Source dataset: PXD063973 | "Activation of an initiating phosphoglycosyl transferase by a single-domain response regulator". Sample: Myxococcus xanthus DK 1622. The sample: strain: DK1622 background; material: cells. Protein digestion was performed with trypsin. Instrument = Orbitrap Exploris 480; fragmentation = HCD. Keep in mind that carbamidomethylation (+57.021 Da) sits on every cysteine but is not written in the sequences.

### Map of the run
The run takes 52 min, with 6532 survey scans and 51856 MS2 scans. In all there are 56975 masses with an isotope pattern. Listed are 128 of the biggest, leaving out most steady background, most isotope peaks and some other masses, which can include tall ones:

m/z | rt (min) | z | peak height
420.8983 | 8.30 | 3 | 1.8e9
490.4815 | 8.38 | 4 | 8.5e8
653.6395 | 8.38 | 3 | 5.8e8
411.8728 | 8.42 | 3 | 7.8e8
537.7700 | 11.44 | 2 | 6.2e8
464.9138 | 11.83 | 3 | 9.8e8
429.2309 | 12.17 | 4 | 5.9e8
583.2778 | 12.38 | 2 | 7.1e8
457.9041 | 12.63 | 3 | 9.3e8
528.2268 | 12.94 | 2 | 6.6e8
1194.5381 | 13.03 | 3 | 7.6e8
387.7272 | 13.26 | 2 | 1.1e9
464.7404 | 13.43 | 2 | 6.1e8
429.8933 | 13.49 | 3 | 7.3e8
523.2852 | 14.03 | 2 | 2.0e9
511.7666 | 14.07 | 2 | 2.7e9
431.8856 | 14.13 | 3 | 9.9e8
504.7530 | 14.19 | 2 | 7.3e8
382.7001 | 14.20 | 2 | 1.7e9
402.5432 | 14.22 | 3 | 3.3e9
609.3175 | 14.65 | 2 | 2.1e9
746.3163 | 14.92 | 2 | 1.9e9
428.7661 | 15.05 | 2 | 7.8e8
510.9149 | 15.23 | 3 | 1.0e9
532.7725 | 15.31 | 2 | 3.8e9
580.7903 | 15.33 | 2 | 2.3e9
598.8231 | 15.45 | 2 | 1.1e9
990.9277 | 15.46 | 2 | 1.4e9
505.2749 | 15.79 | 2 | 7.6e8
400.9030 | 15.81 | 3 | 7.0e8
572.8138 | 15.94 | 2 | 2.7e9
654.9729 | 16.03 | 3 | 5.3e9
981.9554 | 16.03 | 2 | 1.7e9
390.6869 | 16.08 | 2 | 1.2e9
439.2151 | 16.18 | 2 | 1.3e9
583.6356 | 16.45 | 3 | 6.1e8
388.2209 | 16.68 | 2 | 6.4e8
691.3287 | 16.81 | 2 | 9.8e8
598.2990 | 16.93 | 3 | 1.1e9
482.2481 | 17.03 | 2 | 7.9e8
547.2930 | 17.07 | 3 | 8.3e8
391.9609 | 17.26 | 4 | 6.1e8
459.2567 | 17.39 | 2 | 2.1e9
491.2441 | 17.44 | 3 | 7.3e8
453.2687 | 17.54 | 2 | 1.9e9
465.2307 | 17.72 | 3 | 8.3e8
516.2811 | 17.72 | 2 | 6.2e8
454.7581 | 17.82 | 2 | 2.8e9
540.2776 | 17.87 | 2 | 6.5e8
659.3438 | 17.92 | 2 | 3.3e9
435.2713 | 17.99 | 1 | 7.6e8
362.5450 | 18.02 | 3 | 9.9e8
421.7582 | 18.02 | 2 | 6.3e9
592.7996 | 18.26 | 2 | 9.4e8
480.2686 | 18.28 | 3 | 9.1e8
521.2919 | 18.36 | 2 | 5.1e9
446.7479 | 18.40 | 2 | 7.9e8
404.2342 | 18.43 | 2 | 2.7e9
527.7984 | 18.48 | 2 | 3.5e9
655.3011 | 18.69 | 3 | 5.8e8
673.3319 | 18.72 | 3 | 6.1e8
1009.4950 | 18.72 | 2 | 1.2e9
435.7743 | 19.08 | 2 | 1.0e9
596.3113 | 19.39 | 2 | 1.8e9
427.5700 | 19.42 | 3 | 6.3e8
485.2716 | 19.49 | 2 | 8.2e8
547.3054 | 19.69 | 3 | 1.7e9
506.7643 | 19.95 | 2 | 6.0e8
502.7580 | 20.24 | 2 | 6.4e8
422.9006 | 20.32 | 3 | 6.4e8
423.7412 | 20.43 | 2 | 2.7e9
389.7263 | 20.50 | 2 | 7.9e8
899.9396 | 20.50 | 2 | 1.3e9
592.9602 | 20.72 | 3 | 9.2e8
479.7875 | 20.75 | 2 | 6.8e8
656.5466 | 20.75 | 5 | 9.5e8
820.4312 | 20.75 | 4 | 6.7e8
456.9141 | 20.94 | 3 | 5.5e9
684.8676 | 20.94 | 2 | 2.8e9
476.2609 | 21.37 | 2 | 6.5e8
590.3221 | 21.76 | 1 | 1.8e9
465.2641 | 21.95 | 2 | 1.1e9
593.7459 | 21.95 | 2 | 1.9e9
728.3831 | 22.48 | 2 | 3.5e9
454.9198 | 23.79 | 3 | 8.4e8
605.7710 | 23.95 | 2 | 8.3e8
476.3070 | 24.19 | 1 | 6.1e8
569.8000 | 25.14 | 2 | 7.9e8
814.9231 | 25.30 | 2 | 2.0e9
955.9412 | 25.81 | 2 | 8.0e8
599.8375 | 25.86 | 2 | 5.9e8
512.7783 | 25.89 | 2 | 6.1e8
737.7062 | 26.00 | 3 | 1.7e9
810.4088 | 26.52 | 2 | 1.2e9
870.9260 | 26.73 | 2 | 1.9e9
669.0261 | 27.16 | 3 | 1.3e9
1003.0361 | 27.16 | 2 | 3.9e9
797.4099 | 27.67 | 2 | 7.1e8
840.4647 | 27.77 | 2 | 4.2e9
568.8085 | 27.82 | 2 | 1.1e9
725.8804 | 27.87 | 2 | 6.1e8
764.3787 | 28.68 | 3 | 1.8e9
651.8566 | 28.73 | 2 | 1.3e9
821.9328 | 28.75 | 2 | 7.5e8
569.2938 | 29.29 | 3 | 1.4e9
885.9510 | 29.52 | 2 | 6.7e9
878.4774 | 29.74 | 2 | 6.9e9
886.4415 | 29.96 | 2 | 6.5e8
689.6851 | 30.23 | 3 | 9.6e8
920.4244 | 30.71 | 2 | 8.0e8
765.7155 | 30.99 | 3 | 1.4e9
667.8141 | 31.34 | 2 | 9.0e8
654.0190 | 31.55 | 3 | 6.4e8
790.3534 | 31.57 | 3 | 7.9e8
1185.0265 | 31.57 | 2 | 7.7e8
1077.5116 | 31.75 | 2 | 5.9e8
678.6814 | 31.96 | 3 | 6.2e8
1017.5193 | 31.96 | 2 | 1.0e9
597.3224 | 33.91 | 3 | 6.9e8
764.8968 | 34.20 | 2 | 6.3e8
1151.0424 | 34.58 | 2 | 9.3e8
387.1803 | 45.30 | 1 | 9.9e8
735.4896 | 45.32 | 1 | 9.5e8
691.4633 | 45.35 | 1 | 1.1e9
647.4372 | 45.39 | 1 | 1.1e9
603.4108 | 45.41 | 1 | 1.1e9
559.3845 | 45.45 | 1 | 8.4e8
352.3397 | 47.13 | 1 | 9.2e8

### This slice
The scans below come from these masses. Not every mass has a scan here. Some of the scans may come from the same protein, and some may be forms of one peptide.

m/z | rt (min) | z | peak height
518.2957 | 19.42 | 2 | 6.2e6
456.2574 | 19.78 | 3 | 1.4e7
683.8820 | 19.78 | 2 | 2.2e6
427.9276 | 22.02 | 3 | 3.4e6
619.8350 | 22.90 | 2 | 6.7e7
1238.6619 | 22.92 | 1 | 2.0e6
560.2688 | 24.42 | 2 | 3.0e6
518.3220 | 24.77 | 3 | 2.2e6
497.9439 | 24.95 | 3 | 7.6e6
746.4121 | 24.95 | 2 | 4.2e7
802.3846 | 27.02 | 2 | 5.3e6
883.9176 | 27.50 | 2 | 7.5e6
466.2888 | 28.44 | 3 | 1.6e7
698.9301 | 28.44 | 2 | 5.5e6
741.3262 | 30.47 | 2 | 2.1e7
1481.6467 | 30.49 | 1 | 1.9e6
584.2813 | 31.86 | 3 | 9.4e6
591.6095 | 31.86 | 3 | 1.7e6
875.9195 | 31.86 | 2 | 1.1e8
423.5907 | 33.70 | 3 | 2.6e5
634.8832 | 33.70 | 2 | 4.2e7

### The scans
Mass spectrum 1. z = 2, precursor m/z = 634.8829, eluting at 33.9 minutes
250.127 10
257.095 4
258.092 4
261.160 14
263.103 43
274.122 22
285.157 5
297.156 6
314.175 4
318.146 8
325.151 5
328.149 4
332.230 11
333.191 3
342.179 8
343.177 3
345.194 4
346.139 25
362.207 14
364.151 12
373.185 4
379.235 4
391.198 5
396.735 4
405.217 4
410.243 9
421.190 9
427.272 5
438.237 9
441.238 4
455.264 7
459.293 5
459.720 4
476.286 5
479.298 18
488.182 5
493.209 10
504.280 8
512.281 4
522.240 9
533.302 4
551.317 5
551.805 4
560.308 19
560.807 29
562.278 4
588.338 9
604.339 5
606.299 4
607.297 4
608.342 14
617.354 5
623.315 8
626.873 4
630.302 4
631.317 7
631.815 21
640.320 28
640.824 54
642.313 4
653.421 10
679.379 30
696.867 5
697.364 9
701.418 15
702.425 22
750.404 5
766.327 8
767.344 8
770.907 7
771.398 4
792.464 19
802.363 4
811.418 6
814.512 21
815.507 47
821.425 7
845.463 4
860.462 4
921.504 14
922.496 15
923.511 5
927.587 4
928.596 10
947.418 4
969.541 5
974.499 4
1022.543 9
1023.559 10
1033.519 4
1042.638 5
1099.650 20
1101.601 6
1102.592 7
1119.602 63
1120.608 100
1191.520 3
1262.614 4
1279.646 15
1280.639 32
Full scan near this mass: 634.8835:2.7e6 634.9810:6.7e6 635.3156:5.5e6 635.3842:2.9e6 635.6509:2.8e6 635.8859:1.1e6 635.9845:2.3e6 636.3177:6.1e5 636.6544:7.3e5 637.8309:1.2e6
Best hit: GLGNILLEQALK
Certainty: 90%
Could also be: none in contention
Source protein: Acetyltransferase, GNAT family (MXAN_6704, Q1CXQ2)
Annotated peaks:
b4-NH3	325.151
b4	342.179
a5	427.272
b5-NH3	438.237
b5	455.264
y4	459.293
b6-NH3	551.317
y5	588.338
y6	701.418
b8-H2O	792.464
y7	814.512
b9-NH3	921.504
y8	927.587
Likely also present: DFTFICPTEIAEFGKK (3+, m/z 634.98): b2 263.103, y3 332.230, b3 364.151, y4 479.298, y5 608.342, y6 679.379, y11 1279.646

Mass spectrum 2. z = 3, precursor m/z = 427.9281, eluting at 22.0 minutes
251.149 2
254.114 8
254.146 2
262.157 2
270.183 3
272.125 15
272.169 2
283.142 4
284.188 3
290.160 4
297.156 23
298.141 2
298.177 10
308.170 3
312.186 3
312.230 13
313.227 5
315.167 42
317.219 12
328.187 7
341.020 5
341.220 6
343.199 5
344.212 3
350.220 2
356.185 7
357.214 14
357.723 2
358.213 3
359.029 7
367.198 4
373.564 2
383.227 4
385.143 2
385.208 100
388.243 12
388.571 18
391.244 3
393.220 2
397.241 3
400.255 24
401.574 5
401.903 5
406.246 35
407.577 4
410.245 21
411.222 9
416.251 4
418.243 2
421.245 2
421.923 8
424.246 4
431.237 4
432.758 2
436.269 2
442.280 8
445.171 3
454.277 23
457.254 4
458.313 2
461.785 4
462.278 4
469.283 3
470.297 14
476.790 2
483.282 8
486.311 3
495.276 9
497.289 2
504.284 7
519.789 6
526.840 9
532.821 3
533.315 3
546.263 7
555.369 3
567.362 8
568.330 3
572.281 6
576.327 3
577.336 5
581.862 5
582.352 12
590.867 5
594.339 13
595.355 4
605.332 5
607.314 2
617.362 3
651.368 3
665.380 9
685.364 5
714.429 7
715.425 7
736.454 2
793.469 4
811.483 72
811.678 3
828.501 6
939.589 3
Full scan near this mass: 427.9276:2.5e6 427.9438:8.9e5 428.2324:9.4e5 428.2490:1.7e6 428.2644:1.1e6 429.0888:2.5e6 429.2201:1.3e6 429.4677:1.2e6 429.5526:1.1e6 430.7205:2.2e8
Best hit: TQLKPFIHVAK
Certainty: 99%
Could also be: none in contention
Source protein: Acetyltransferase, GNAT family (MXAN_6704, Q1CXQ2)
Annotated peaks:
y5²⁺	284.188
internal HVA	308.170
y3	317.219
b3	343.199
internal IHV	350.220
y6²⁺	357.723
b6²⁺	358.213
y7²⁺	406.246
precursor-H2O³⁺	421.923
y4-H2O	436.269
y4	454.277
y8-NH3²⁺	461.785
y8²⁺	470.297
b8²⁺	483.282
internal LKPF	486.311
internal PFIH	495.276
internal FIHV	497.289
y9²⁺	526.840
b9²⁺	532.821
y5	567.362
b10²⁺	568.330
y10-NH3²⁺	582.352
y10²⁺	590.867
internal PFIHV	594.339
internal PFIHVA	665.380
y6	714.429
b6	715.425
y7	811.483
b7	828.501
y8	939.589

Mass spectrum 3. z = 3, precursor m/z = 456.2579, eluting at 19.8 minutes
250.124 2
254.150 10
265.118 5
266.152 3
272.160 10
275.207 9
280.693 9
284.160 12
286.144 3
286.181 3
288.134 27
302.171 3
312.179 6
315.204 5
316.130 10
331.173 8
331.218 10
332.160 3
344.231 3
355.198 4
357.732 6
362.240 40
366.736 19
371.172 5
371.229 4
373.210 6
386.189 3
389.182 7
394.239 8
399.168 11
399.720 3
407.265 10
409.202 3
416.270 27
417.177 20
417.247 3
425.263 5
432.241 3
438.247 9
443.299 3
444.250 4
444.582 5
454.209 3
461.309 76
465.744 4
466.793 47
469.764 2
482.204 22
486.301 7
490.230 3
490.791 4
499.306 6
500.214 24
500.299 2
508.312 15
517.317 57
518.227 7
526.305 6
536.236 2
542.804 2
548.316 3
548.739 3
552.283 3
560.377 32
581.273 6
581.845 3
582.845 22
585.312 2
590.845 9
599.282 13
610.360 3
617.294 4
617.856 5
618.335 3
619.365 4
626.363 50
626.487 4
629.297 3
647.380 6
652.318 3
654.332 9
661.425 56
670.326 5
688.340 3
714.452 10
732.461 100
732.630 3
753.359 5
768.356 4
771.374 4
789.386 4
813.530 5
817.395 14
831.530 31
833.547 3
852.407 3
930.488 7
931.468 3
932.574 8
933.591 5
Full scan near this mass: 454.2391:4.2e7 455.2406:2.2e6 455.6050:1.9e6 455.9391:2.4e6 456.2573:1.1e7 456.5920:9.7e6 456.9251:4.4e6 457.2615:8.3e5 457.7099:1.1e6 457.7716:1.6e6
Best hit: EGFTTVATVVSKK
Certainty: 99%
Could also be: none in contention
Source protein: Acetyltransferase, GNAT family (MXAN_6704, Q1CXQ2)
Annotated peaks:
internal TVA-H2O	254.150
internal TVA	272.160
y2	275.207
y5²⁺	280.693
internal TTV-H2O	284.160
internal TTV	302.171
internal VSK	315.204
b3-H2O	316.130
y6²⁺	331.218
y3-H2O	344.231
y7-H2O²⁺	357.732
y3	362.240
y7²⁺	366.736
internal VATV	371.229
internal TTVA	373.210
y11³⁺	394.239
y8-H2O²⁺	407.265
y8²⁺	416.270
b4-H2O	417.177
y4-H2O	443.299
y4	461.309
y9²⁺	466.793
y10-H2O²⁺	508.312
y10²⁺	517.317
b5-H2O	518.227
b5	536.236
y5	560.377
y11-H2O²⁺	581.845
y11²⁺	590.845
y12-H2O²⁺	610.360
b6-H2O	617.294
y12²⁺	619.365
y6	661.425
y7-H2O	714.452
y7	732.461
b8-H2O	789.386
y8	831.530
y9	932.574

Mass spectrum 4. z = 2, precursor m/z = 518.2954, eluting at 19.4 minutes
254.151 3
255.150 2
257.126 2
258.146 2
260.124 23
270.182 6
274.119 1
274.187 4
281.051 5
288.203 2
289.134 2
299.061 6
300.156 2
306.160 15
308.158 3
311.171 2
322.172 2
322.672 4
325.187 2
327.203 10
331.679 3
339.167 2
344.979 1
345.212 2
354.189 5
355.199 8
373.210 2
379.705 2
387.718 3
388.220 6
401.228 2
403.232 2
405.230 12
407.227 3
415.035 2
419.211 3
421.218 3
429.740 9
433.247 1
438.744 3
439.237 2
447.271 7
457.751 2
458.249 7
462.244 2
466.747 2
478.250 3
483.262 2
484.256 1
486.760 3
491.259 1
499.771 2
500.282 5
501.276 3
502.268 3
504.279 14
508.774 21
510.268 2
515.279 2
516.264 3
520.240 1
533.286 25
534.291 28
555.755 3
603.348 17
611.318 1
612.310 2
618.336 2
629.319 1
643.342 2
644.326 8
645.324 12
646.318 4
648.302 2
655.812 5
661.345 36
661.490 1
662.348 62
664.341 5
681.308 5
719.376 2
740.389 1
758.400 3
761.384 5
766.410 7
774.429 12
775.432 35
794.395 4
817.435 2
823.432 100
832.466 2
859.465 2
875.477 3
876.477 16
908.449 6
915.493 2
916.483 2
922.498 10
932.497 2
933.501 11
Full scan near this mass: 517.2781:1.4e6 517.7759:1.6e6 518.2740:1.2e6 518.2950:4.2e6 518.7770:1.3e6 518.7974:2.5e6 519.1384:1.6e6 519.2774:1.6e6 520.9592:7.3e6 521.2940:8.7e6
Best hit: LVGYVTVER
Certainty: 99%
Could also be: none in contention
Source protein: Acetyltransferase, GNAT family (MXAN_6704, Q1CXQ2)
Annotated peaks:
b3	270.182
y3	403.232
b4	433.247
y4	504.279
y5	603.348
y6	766.410
y7	823.432
y8	922.498

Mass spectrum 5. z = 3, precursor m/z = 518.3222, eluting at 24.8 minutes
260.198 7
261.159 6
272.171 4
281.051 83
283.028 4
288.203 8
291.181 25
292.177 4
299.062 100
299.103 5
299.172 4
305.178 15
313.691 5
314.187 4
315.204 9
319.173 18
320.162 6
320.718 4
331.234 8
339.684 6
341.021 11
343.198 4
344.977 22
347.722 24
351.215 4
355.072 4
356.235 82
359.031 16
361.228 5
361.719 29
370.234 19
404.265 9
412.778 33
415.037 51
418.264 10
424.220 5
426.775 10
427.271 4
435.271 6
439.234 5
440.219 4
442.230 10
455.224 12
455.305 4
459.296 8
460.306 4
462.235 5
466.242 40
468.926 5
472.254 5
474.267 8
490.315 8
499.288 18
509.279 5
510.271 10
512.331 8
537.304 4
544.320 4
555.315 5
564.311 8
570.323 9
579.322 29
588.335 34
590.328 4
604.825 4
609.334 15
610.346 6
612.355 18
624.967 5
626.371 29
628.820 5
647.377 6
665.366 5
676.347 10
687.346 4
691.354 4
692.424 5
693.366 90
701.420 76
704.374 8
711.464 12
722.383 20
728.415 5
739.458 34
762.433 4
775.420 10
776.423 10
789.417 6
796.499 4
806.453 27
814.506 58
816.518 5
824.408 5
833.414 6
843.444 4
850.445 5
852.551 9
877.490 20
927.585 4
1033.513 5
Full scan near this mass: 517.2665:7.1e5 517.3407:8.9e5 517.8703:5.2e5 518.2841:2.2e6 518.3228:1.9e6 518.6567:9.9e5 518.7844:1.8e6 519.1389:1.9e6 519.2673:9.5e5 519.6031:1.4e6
Against scan 1, the neutral mass is about 284.19 Da heavier. The peaks in common include scan 1's y4, y5, y6, y7 and y8. Shifted by that mass: scan 1's b4 to 626.371 (b6 here), b5 to 739.458 (b7 here).
Best hit: RKGLGNILLEQALK
Certainty: 99%
Could also be: none in contention
Source protein: Acetyltransferase, GNAT family (MXAN_6704, Q1CXQ2)
Annotated peaks:
y2	260.198
b6-NH3²⁺	305.178
b6²⁺	313.691
y3	331.234
y6²⁺	351.215
b7-H2O²⁺	361.228
b7-NH3²⁺	361.719
b7²⁺	370.234
b8-NH3²⁺	418.264
b8²⁺	426.775
internal LEQA	442.230
b4	455.305
y4	459.296
b5	512.331
y5-H2O	570.323
y5	588.335
b6	626.371
b12²⁺	647.377
y6	701.420
a7	711.464
b7	739.458
y7-H2O	796.499
y7	814.506
b8	852.551
y8	927.585
Likely also present: GTAINLFSGR (2+, m/z 518.28): y3 319.173, b4 343.198, y4 466.242, y5 579.322, y6 693.366, y7 806.453, y8 877.490

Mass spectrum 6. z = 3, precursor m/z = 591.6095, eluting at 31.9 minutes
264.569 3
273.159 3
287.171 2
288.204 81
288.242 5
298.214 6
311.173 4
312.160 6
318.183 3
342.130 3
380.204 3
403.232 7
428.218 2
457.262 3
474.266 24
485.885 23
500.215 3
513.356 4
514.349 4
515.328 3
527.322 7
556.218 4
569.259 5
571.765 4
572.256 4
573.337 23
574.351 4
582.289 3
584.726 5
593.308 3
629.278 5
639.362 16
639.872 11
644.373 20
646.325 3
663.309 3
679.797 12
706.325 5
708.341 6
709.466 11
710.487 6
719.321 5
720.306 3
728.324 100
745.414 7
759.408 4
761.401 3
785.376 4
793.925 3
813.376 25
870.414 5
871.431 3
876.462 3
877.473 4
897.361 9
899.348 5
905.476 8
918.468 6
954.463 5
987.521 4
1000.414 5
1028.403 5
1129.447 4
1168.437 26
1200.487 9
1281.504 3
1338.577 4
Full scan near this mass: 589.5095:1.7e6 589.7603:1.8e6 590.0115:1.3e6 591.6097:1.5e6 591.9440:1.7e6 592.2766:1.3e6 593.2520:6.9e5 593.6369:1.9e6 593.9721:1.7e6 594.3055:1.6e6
Best hit: FGLPTDEDMTAVADLR + a sodium ion in place of a proton (+21.982 Da) (site open)
Certainty: 90%
Could also be: none in contention
Source protein: Acetyltransferase, GNAT family (MXAN_6704, Q1CXQ2)
Annotated peaks:
y5²⁺	287.171
y2	288.204
b3	318.183
y3	403.232
y4	474.266
y13³⁺	485.885
y10²⁺	571.765
y5	573.337
y11²⁺	629.278
y6	644.373
y12²⁺	679.797
y13-H2O²⁺	719.321
y13²⁺	728.324
y7	745.414
y15²⁺	813.376
y8	876.462
b8	897.361
a9	1000.414
b9	1028.403
b10	1129.447
b11	1200.487

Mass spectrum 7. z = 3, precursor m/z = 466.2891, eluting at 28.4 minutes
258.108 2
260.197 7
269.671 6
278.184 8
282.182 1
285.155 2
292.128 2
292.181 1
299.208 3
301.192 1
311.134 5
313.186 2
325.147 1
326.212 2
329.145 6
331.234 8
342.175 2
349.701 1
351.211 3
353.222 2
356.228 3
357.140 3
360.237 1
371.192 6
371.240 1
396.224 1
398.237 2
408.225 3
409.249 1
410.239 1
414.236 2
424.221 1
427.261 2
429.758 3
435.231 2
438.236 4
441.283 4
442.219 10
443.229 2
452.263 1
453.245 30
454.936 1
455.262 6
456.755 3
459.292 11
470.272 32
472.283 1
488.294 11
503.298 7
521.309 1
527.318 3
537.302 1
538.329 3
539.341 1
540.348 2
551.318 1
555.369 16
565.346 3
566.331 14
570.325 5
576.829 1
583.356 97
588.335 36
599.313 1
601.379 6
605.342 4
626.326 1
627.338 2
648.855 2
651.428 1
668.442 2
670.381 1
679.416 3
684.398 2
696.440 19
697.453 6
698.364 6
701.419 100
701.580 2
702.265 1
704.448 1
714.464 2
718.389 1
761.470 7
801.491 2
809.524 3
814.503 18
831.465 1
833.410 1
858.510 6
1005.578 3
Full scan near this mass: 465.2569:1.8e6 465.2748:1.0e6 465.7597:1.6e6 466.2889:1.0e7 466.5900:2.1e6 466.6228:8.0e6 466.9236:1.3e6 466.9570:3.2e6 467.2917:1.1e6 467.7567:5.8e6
Against scan 1, this peptide measures about 128.09 Da heavier. Recurring here: that scan's y4, y5, y6 and y7. Shifted by that mass: that scan's b4 to 470.272 (b5 here), b5 to 583.356 (b6 here).
Best hit: KGLGNILLEQALK
Certainty: 99%
Could also be: none in contention
Source protein: Acetyltransferase, GNAT family (MXAN_6704, Q1CXQ2)
Annotated peaks:
internal EQ	258.108
y2	260.197
b3-NH3	282.182
internal LGN	285.155
b6²⁺	292.181
b3	299.208
internal EQA-H2O	311.134
internal QAL	313.186
internal EQA	329.145
y3	331.234
internal GLGN	342.175
y6²⁺	351.211
b4	356.228
internal LEQ	371.192
internal LGNI	398.237
y4-H2O	441.283
b5-H2O	452.263
b5-NH3	453.245
y4	459.292
b5	470.272
b6-H2O	565.346
b6-NH3	566.331
y5-H2O	570.325
b6	583.356
y5	588.335
a7	668.442
b7-NH3	679.416
y6-NH3	684.398
b7	696.440
y6	701.419
b8	809.524
y7	814.503

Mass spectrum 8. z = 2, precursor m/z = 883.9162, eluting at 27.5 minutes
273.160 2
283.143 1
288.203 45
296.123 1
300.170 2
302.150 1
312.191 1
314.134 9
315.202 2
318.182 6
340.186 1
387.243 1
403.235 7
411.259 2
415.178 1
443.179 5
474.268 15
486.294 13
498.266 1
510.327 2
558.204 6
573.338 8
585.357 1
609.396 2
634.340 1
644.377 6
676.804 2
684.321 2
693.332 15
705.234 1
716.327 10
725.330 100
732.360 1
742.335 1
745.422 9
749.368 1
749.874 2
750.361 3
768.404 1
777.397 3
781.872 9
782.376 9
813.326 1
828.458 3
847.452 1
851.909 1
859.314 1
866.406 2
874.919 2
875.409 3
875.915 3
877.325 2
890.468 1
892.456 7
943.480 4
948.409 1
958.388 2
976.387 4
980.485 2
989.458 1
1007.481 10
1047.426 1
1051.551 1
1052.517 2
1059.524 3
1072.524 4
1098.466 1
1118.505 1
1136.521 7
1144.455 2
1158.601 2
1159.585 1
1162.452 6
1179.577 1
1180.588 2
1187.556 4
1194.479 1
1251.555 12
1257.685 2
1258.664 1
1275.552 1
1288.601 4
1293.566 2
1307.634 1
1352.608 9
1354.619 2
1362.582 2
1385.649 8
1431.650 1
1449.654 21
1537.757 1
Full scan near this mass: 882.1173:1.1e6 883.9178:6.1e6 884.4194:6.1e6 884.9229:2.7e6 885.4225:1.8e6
Compared with scan 6, this peptide measures about 5.99 Da lighter. Shared peaks include scan 6's b3, y2, y3, y4, y5, y6 and y7. Moved by the same mass, divided by the ion's charge: scan 6's y12²⁺ to 676.804, y13²⁺ to 725.330.
Best hit: FGLPTDEDM[+15.9949]TAVADLR
Certainty: 99%
Could also be: none in contention
Source protein: Acetyltransferase, GNAT family (MXAN_6704, Q1CXQ2)
Annotated peaks:
y2	288.203
internal PTD-H2O	296.123
b3-H2O	300.170
internal LPT	312.191
internal PTD	314.134
b3	318.182
y3	403.235
internal PTDE	443.179
y4	474.268
b5-H2O	498.266
internal PTDED	558.204
y5	573.338
y6	644.377
y12²⁺	676.804
y13-CH4SO²⁺	693.332
y13-H2O²⁺	716.327
y13²⁺	725.330
b7-H2O	742.335
y7	745.422
y14-CH4SO²⁺	749.874
y14²⁺	781.872
y14²⁺ isotope	782.376
y8-CH4SO	828.458
precursor-H2O²⁺	874.919
precursor-NH3²⁺	875.409
precursor-NH3²⁺ isotope	875.915
y8	892.456
y9-CH4SO	943.480
y9	1007.481
y10-CH4SO	1072.524
y10	1136.521
y11-CH4SO	1187.556
y11	1251.555
b12-H2O	1275.552
y12-CH4SO	1288.601
b12	1293.566
y12	1352.608
y13-CH4SO	1385.649
y13-H2O	1431.650
y13	1449.654

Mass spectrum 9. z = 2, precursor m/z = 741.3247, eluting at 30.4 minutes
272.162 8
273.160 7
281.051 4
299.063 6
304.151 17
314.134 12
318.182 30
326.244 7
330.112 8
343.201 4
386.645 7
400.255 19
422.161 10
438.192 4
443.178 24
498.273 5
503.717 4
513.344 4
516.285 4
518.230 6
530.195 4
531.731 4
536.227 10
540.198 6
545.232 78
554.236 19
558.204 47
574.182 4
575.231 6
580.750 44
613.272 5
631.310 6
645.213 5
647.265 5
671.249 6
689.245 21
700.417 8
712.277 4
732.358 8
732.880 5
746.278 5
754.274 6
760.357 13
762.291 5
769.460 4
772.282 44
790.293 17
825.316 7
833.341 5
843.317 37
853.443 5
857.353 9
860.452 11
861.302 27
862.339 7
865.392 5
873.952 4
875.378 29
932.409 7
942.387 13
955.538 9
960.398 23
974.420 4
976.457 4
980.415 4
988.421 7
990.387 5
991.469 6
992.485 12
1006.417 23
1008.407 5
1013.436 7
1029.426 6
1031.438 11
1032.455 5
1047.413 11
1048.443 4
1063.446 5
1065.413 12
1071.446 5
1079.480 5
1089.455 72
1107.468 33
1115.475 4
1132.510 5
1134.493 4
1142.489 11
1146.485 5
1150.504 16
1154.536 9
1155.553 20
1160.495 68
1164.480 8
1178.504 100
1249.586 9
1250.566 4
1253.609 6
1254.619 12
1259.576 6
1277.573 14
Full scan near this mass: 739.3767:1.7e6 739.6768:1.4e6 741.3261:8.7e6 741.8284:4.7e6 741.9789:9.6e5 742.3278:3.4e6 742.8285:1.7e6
Best hit: FGLPTDEDMTAVAD
Certainty: 98%
Could also be: none in contention
Source protein: Acetyltransferase, GNAT family (MXAN_6704, Q1CXQ2)
Annotated peaks:
internal TAV	272.162
y3	304.151
internal PTD	314.134
b3	318.182
internal TAVA	343.201
internal PTDE	443.178
b5-H2O	498.273
b5	516.285
internal PTDED	558.204
b6	631.310
internal PTDEDM	689.245
a7	732.358
b7	760.357
y8-H2O	833.341
b8	875.378
b9	1006.417
a10	1079.480
b10-H2O	1089.455
b10	1107.468
a11	1150.504
b11-H2O	1160.495
y11	1164.480
b11	1178.504
a12	1249.586
b12	1277.573

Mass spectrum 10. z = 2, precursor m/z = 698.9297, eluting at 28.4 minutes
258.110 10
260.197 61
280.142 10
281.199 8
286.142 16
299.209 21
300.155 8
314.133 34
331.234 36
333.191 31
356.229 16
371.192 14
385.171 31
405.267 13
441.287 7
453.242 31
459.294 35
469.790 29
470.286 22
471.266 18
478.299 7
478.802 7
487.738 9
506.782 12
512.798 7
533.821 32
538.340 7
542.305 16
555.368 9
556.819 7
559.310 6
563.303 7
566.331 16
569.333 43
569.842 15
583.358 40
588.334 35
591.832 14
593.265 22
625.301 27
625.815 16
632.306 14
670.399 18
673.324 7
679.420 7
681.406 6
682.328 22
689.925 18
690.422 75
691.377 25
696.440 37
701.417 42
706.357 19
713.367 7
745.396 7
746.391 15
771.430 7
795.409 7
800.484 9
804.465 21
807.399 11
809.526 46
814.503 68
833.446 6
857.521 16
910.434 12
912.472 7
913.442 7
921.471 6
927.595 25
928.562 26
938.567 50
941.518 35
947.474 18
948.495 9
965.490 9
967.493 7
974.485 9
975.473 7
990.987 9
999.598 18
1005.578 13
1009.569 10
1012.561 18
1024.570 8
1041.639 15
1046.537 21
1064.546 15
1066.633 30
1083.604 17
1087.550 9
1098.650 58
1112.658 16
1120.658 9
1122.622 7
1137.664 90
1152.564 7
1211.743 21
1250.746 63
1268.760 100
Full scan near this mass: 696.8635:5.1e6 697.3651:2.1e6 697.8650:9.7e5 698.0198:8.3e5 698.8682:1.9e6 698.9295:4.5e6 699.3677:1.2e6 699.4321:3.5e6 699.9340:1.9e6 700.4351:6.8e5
The same neutral mass as scan 7, in a different charge state and at about the same time. Shared peaks include that scan's b7, b8, y2, y3, y4, y5, y6 and y7.
Best hit: KGLGNILLEQALK
Certainty: 99%
Could also be: none in contention
Source protein: Acetyltransferase, GNAT family (MXAN_6704, Q1CXQ2)
Annotated peaks:
internal EQ	258.110
y2	260.197
b3-H2O	281.199
b3	299.209
y3	331.234
b4	356.229
internal LEQ	371.192
b8²⁺	405.267
b5-NH3	453.242
y4	459.294
b9²⁺	469.790
y9-NH3²⁺	512.798
b10²⁺	533.821
b6-NH3	566.331
b11²⁺	569.333
b6	583.358
y5	588.334
b7-NH3	679.420
precursor-H2O²⁺	689.925
precursor-NH3²⁺	690.422
b7	696.440
y6	701.417
b8	809.526
y7	814.503
y8	927.595
b9	938.567
y9	1041.639
b10	1066.633
y10	1098.650
b11	1137.664
y11	1211.743
b12	1250.746
y12	1268.760

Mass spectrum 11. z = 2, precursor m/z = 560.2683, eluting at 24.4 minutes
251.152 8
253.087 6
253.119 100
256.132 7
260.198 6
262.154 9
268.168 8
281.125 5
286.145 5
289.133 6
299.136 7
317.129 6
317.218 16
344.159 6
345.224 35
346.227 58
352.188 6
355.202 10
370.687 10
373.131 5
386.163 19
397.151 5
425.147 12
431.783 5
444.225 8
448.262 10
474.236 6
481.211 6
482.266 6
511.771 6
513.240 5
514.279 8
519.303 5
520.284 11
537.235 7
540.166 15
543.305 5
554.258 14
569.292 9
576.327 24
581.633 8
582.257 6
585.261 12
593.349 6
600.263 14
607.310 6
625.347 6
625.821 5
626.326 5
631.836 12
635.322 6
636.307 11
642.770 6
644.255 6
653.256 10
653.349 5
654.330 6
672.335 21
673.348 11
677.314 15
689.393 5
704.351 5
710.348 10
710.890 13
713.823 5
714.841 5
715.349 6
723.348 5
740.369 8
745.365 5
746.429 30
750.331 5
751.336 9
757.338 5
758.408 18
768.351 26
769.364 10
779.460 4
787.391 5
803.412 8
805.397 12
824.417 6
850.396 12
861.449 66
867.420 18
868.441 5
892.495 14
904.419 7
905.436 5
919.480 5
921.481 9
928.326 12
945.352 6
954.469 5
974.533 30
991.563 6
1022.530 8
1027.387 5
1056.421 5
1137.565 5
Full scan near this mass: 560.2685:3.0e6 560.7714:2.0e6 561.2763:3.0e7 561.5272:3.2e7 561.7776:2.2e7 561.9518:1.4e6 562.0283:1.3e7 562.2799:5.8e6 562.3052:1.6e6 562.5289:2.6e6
Best hit: VDPSNSPAVSF
Certainty: 99%
Could also be: none in contention
Source protein: Acetyltransferase, GNAT family (MXAN_6704, Q1CXQ2)
Annotated peaks:
y2	253.119
internal SPA	256.132
internal PAV	268.168
internal PSN-H2O	281.125
internal PSN	299.136
y3	352.188
internal SPAV	355.202
b5	513.240
y5	520.284
internal PSNSPA	554.258
b6-H2O	582.257
b6	600.263
y6	607.310
b8-H2O	750.331
b8-NH3	751.336
b8	768.351
b9-NH3	850.396
b9	867.420
y9	905.436
b10	954.469

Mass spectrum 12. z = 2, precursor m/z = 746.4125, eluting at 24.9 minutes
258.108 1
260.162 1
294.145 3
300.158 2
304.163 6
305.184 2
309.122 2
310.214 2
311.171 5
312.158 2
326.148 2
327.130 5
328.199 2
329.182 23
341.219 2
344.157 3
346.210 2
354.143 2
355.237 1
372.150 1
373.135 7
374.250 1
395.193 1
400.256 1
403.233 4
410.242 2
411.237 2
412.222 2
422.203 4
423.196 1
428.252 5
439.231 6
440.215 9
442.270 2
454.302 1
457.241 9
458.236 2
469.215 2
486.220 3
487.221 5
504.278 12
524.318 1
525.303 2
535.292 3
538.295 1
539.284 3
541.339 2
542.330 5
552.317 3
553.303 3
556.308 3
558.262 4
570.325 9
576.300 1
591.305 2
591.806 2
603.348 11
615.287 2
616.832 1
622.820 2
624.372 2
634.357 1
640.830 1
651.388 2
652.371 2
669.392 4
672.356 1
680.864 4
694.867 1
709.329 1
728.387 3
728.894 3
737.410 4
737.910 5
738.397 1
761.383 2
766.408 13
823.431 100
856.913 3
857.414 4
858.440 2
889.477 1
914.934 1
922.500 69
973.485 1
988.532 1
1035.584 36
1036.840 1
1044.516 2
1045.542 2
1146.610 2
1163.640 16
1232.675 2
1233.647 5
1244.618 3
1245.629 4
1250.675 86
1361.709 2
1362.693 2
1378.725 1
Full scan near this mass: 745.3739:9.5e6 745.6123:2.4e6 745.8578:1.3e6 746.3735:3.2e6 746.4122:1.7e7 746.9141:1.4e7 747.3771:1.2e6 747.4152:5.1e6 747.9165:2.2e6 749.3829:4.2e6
Against scan 4, the neutral mass is about 456.23 Da heavier. The peaks in common include that scan's y3, y4, y5, y6, y7 and y8. Shifted by that mass: that scan's b4 to 889.477 (b8 here).
Best hit: LQSQLVGYVTVER
Certainty: 99%
Could also be: none in contention
Source protein: Acetyltransferase, GNAT family (MXAN_6704, Q1CXQ2)
Annotated peaks:
y2	304.163
b3-H2O	311.171
b3-NH3	312.158
internal QSQ-H2O	326.148
b3	329.182
internal QLV	341.219
internal QSQ	344.157
y3	403.233
y7²⁺	412.222
internal SQLV	428.252
b4-H2O	439.231
b4-NH3	440.215
b4	457.241
y4	504.278
a5	542.330
b5-H2O	552.317
b5-NH3	553.303
b5	570.325
y5	603.348
y11-H2O²⁺	616.832
b6-H2O	651.388
b6-NH3	652.371
b6	669.392
y12-H2O²⁺	680.864
precursor-H2O²⁺	737.410
precursor-H2O²⁺ isotope	737.910
y6	766.408
y7	823.431
b8	889.477
y8	922.500
y9	1035.584
y10-NH3	1146.610
y10	1163.640
y11-H2O	1232.675
y11-NH3	1233.647
y11	1250.675
y12-NH3	1361.709
y12	1378.725

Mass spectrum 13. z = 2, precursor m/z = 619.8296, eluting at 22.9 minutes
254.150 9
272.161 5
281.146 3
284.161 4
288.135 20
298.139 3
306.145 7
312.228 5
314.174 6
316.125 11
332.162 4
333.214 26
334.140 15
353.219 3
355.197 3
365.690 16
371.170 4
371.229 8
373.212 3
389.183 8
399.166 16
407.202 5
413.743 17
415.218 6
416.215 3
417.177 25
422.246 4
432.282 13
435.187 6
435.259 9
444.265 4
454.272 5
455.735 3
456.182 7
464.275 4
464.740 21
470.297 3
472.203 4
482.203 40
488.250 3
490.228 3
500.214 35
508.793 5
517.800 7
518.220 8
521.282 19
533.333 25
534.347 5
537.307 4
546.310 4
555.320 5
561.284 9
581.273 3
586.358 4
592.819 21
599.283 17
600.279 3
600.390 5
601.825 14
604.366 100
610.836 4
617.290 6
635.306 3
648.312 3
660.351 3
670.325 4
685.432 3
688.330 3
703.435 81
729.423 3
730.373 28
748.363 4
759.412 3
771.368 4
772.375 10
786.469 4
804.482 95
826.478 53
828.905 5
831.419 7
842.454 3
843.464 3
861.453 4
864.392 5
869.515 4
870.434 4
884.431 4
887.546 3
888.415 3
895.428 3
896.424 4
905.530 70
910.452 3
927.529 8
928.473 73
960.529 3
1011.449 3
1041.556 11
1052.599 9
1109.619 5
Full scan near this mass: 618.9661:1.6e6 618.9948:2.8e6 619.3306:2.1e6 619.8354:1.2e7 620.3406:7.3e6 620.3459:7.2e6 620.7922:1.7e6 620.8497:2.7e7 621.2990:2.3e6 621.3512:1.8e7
Against scan 3, the neutral mass is about 128.11 Da lighter. Moved by the same mass: scan 3's y7 to 604.366 (y6 here), y8 to 703.435 (y7 here), y9 to 804.482 (y8 here).
Best hit: EGFTTVATVVSK
Certainty: 90%
Could also be: none in contention
Source protein: Acetyltransferase, GNAT family (MXAN_6704, Q1CXQ2)
Annotated peaks:
internal TVA-H2O	254.150
internal TVA	272.161
a3	306.145
b3-H2O	316.125
y3	333.214
b3	334.140
internal VATV	371.229
b4-H2O	417.177
y4	432.282
b4	435.187
y9-H2O²⁺	444.265
y10-H2O²⁺	517.800
b5-H2O	518.220
y5	533.333
y11-H2O²⁺	546.310
y6-H2O	586.358
y6	604.366
precursor-H2O²⁺	610.836
b6-H2O	617.290
b6	635.306
b7-H2O	688.330
y7	703.435
y8-H2O	786.469
y8	804.482
y9	905.530
y10	1052.599
y11	1109.619
Likely also present: VVLPTPETVER (2+, m/z 620.35): b3 312.228, y6 730.373, y7 831.419, y8 928.473, y9 1041.556

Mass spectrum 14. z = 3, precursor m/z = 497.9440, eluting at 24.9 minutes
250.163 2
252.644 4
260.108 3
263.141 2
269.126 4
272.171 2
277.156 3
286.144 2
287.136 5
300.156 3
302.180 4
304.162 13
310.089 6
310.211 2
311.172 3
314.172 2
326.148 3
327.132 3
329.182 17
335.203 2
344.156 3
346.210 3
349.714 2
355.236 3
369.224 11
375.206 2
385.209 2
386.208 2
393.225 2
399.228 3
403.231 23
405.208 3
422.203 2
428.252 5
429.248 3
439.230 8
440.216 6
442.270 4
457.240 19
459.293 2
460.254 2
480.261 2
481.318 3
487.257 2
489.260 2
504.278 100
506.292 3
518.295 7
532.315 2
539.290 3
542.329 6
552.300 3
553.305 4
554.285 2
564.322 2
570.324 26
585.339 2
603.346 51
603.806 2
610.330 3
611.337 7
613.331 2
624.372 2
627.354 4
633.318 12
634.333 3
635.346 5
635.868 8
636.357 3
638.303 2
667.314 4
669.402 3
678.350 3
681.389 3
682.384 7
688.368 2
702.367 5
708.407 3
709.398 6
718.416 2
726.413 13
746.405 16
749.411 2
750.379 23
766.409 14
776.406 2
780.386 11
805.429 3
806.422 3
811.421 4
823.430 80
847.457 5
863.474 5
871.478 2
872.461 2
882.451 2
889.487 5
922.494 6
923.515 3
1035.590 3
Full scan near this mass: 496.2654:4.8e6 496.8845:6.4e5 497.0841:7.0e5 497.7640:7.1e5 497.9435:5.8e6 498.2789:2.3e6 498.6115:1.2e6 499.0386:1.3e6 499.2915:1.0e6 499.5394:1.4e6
The same neutral mass as scan 12, in a different charge state and at about the same time. The peaks in common include that scan's y2, y3, y4, y5, y6, y7, y8 and y9.
Best hit: LQSQLVGYVTVER
Certainty: 99%
Could also be: none in contention
Source protein: Acetyltransferase, GNAT family (MXAN_6704, Q1CXQ2)
Annotated peaks:
y4²⁺	252.644
internal YV	263.141
y2-NH3	287.136
y5²⁺	302.180
y2	304.162
b3-H2O	311.172
internal QSQ-H2O	326.148
b3	329.182
internal QSQ	344.156
y3-NH3	386.208
y3	403.231
internal SQLV	428.252
a4	429.248
b4-H2O	439.230
b4-NH3	440.216
b4	457.240
y4	504.278
y9²⁺	518.295
a5	542.329
b5	570.324
y5-H2O	585.339
y5	603.346
b7-H2O	708.407
b7	726.413
y6	766.409
y7	823.430
y8	922.494
y9	1035.590

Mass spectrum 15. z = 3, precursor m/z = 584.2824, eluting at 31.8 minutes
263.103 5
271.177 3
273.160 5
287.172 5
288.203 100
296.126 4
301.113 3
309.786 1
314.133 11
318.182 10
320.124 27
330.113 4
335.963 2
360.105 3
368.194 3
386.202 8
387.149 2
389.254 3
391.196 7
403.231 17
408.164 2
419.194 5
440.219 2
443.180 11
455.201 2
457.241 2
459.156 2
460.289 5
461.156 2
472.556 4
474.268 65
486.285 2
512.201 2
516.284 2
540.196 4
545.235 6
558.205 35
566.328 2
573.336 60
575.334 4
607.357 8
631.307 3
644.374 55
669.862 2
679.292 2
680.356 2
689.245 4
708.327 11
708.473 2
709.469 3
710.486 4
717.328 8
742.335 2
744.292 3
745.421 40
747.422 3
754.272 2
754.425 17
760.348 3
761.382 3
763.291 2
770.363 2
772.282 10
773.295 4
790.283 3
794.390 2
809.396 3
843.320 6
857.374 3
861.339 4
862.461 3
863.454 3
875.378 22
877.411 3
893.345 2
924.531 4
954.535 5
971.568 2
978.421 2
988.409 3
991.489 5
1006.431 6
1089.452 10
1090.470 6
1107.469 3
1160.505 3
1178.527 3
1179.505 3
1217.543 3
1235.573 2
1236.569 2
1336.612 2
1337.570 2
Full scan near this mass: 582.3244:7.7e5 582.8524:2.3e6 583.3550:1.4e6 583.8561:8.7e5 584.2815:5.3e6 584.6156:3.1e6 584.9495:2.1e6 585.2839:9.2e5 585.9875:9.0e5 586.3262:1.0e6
Compared with scan 8, this peptide measures about 15.99 Da lighter. Recurring here: that scan's b3, y2, y3, y4, y5, y6 and y7. Shifted by that mass, divided by the ion's charge: that scan's y9 to 991.489, y11 to 1235.573, y12 to 1336.612, y13²⁺ to 717.328.
Best hit: FGLPTDEDMTAVADLR
Certainty: 99%
Could also be: none in contention
Source protein: Acetyltransferase, GNAT family (MXAN_6704, Q1CXQ2)
Annotated peaks:
y2-NH3	271.177
y5²⁺	287.172
y2	288.203
internal PTD-H2O	296.126
internal PTD	314.133
b3	318.182
internal DED	360.105
y3-NH3	386.202
y3	403.231
internal PTDE	443.180
y4-NH3	457.241
y4	474.268
b5	516.284
internal PTDED	558.205
y5	573.336
b6	631.307
y6	644.374
internal PTDEDM	689.245
y13-H2O²⁺	708.327
y13²⁺	717.328
b7-H2O	742.335
y7	745.421
b7	760.348
b8-H2O	857.374
b8	875.378
a9	978.421
b9-H2O	988.409
y9	991.489
b9	1006.431
b10-H2O	1089.452
b10	1107.469
b11-H2O	1160.505
y11-H2O	1217.543
y11	1235.573
y11 isotope	1236.569
y12	1336.612

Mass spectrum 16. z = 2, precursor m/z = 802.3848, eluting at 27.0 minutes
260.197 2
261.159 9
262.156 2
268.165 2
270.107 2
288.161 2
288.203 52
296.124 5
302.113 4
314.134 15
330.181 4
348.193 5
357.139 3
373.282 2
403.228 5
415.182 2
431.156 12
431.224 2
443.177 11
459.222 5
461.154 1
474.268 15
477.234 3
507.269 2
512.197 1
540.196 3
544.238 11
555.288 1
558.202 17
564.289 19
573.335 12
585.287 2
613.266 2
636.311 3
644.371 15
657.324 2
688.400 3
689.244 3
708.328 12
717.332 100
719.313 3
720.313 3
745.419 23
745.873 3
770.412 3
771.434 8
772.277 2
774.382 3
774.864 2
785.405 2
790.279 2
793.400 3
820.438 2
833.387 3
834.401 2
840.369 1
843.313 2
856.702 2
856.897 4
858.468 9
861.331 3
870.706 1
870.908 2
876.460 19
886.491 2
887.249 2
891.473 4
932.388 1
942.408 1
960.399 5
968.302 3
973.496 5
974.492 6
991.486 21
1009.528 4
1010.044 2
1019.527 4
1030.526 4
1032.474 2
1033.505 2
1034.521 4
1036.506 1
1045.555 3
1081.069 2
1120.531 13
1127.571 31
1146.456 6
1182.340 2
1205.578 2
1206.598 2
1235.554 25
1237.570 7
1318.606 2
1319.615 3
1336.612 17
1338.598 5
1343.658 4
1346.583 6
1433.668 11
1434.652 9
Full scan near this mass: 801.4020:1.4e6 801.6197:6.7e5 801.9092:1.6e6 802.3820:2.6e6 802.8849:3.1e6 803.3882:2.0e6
Against scan 15, this peptide measures about 147.07 Da lighter. The peaks in common include that scan's y4, y5, y6, y7, y9, y11, y12 and y13²⁺. Shifted by that mass: scan 15's b10 to 960.399 (b9 here).
Best hit: GLPTDEDMTAVADLR
Certainty: 99%
Could also be: none in contention
Source protein: Acetyltransferase, GNAT family (MXAN_6704, Q1CXQ2)
Annotated peaks:
b3	268.165
y2	288.203
internal PTD-H2O	296.124
internal PTD	314.134
y3	403.228
internal PTDE	443.177
internal TDED	461.154
y4	474.268
internal PTDED	558.202
y5	573.335
y6	644.371
internal PTDEDM	689.244
y13-H2O²⁺	708.328
y13²⁺	717.332
y7	745.419
y8	876.460
b9	960.399
y9	991.486
y10	1120.531
y11	1235.554
y12	1336.612
y13	1433.668

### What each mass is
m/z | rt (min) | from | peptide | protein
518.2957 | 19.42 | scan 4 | LVGYVTVER | Acetyltransferase, GNAT family (Q1CXQ2)
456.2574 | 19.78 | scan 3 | EGFTTVATVVSKK | Acetyltransferase, GNAT family (Q1CXQ2)
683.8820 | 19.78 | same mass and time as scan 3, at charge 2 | EGFTTVATVVSKK | Acetyltransferase, GNAT family (Q1CXQ2)
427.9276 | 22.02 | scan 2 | TQLKPFIHVAK | Acetyltransferase, GNAT family (Q1CXQ2)
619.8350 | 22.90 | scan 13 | EGFTTVATVVSK | Acetyltransferase, GNAT family (Q1CXQ2)
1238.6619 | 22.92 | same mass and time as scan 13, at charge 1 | EGFTTVATVVSK | Acetyltransferase, GNAT family (Q1CXQ2)
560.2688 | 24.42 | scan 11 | VDPSNSPAVSF | Acetyltransferase, GNAT family (Q1CXQ2)
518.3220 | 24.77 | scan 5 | RKGLGNILLEQALK | Acetyltransferase, GNAT family (Q1CXQ2)
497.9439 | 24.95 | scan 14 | LQSQLVGYVTVER | Acetyltransferase, GNAT family (Q1CXQ2)
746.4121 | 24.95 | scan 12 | LQSQLVGYVTVER | Acetyltransferase, GNAT family (Q1CXQ2)
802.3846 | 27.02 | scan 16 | GLPTDEDMTAVADLR | Acetyltransferase, GNAT family (Q1CXQ2)
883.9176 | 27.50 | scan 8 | FGLPTDEDM[+15.9949]TAVADLR | Acetyltransferase, GNAT family (Q1CXQ2)
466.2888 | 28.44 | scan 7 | KGLGNILLEQALK | Acetyltransferase, GNAT family (Q1CXQ2)
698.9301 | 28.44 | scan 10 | KGLGNILLEQALK | Acetyltransferase, GNAT family (Q1CXQ2)
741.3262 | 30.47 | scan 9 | FGLPTDEDMTAVAD | Acetyltransferase, GNAT family (Q1CXQ2)
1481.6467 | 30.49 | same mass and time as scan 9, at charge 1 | FGLPTDEDMTAVAD | Acetyltransferase, GNAT family (Q1CXQ2)
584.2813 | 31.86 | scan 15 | FGLPTDEDMTAVADLR | Acetyltransferase, GNAT family (Q1CXQ2)
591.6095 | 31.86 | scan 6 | FGLPTDEDMTAVADLR with a sodium ion in place of a proton (+21.982 Da) (unlocalised) | Acetyltransferase, GNAT family (Q1CXQ2)
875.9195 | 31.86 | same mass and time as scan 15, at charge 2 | FGLPTDEDMTAVADLR | Acetyltransferase, GNAT family (Q1CXQ2)
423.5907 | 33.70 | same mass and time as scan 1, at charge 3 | GLGNILLEQALK | Acetyltransferase, GNAT family (Q1CXQ2)
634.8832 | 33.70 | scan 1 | GLGNILLEQALK | Acetyltransferase, GNAT family (Q1CXQ2)

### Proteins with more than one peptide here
- Scans 1, 2, 3, 4, 5, 6, 7, 8, 9, 10, 11, 12, 13, 14, 15 and 16: 12 peptides of Acetyltransferase, GNAT family (MXAN_6704, Q1CXQ2). These scans cover residues 33-48, 69-92, 113-126, 140-150 and 154-166 of its 178 residues.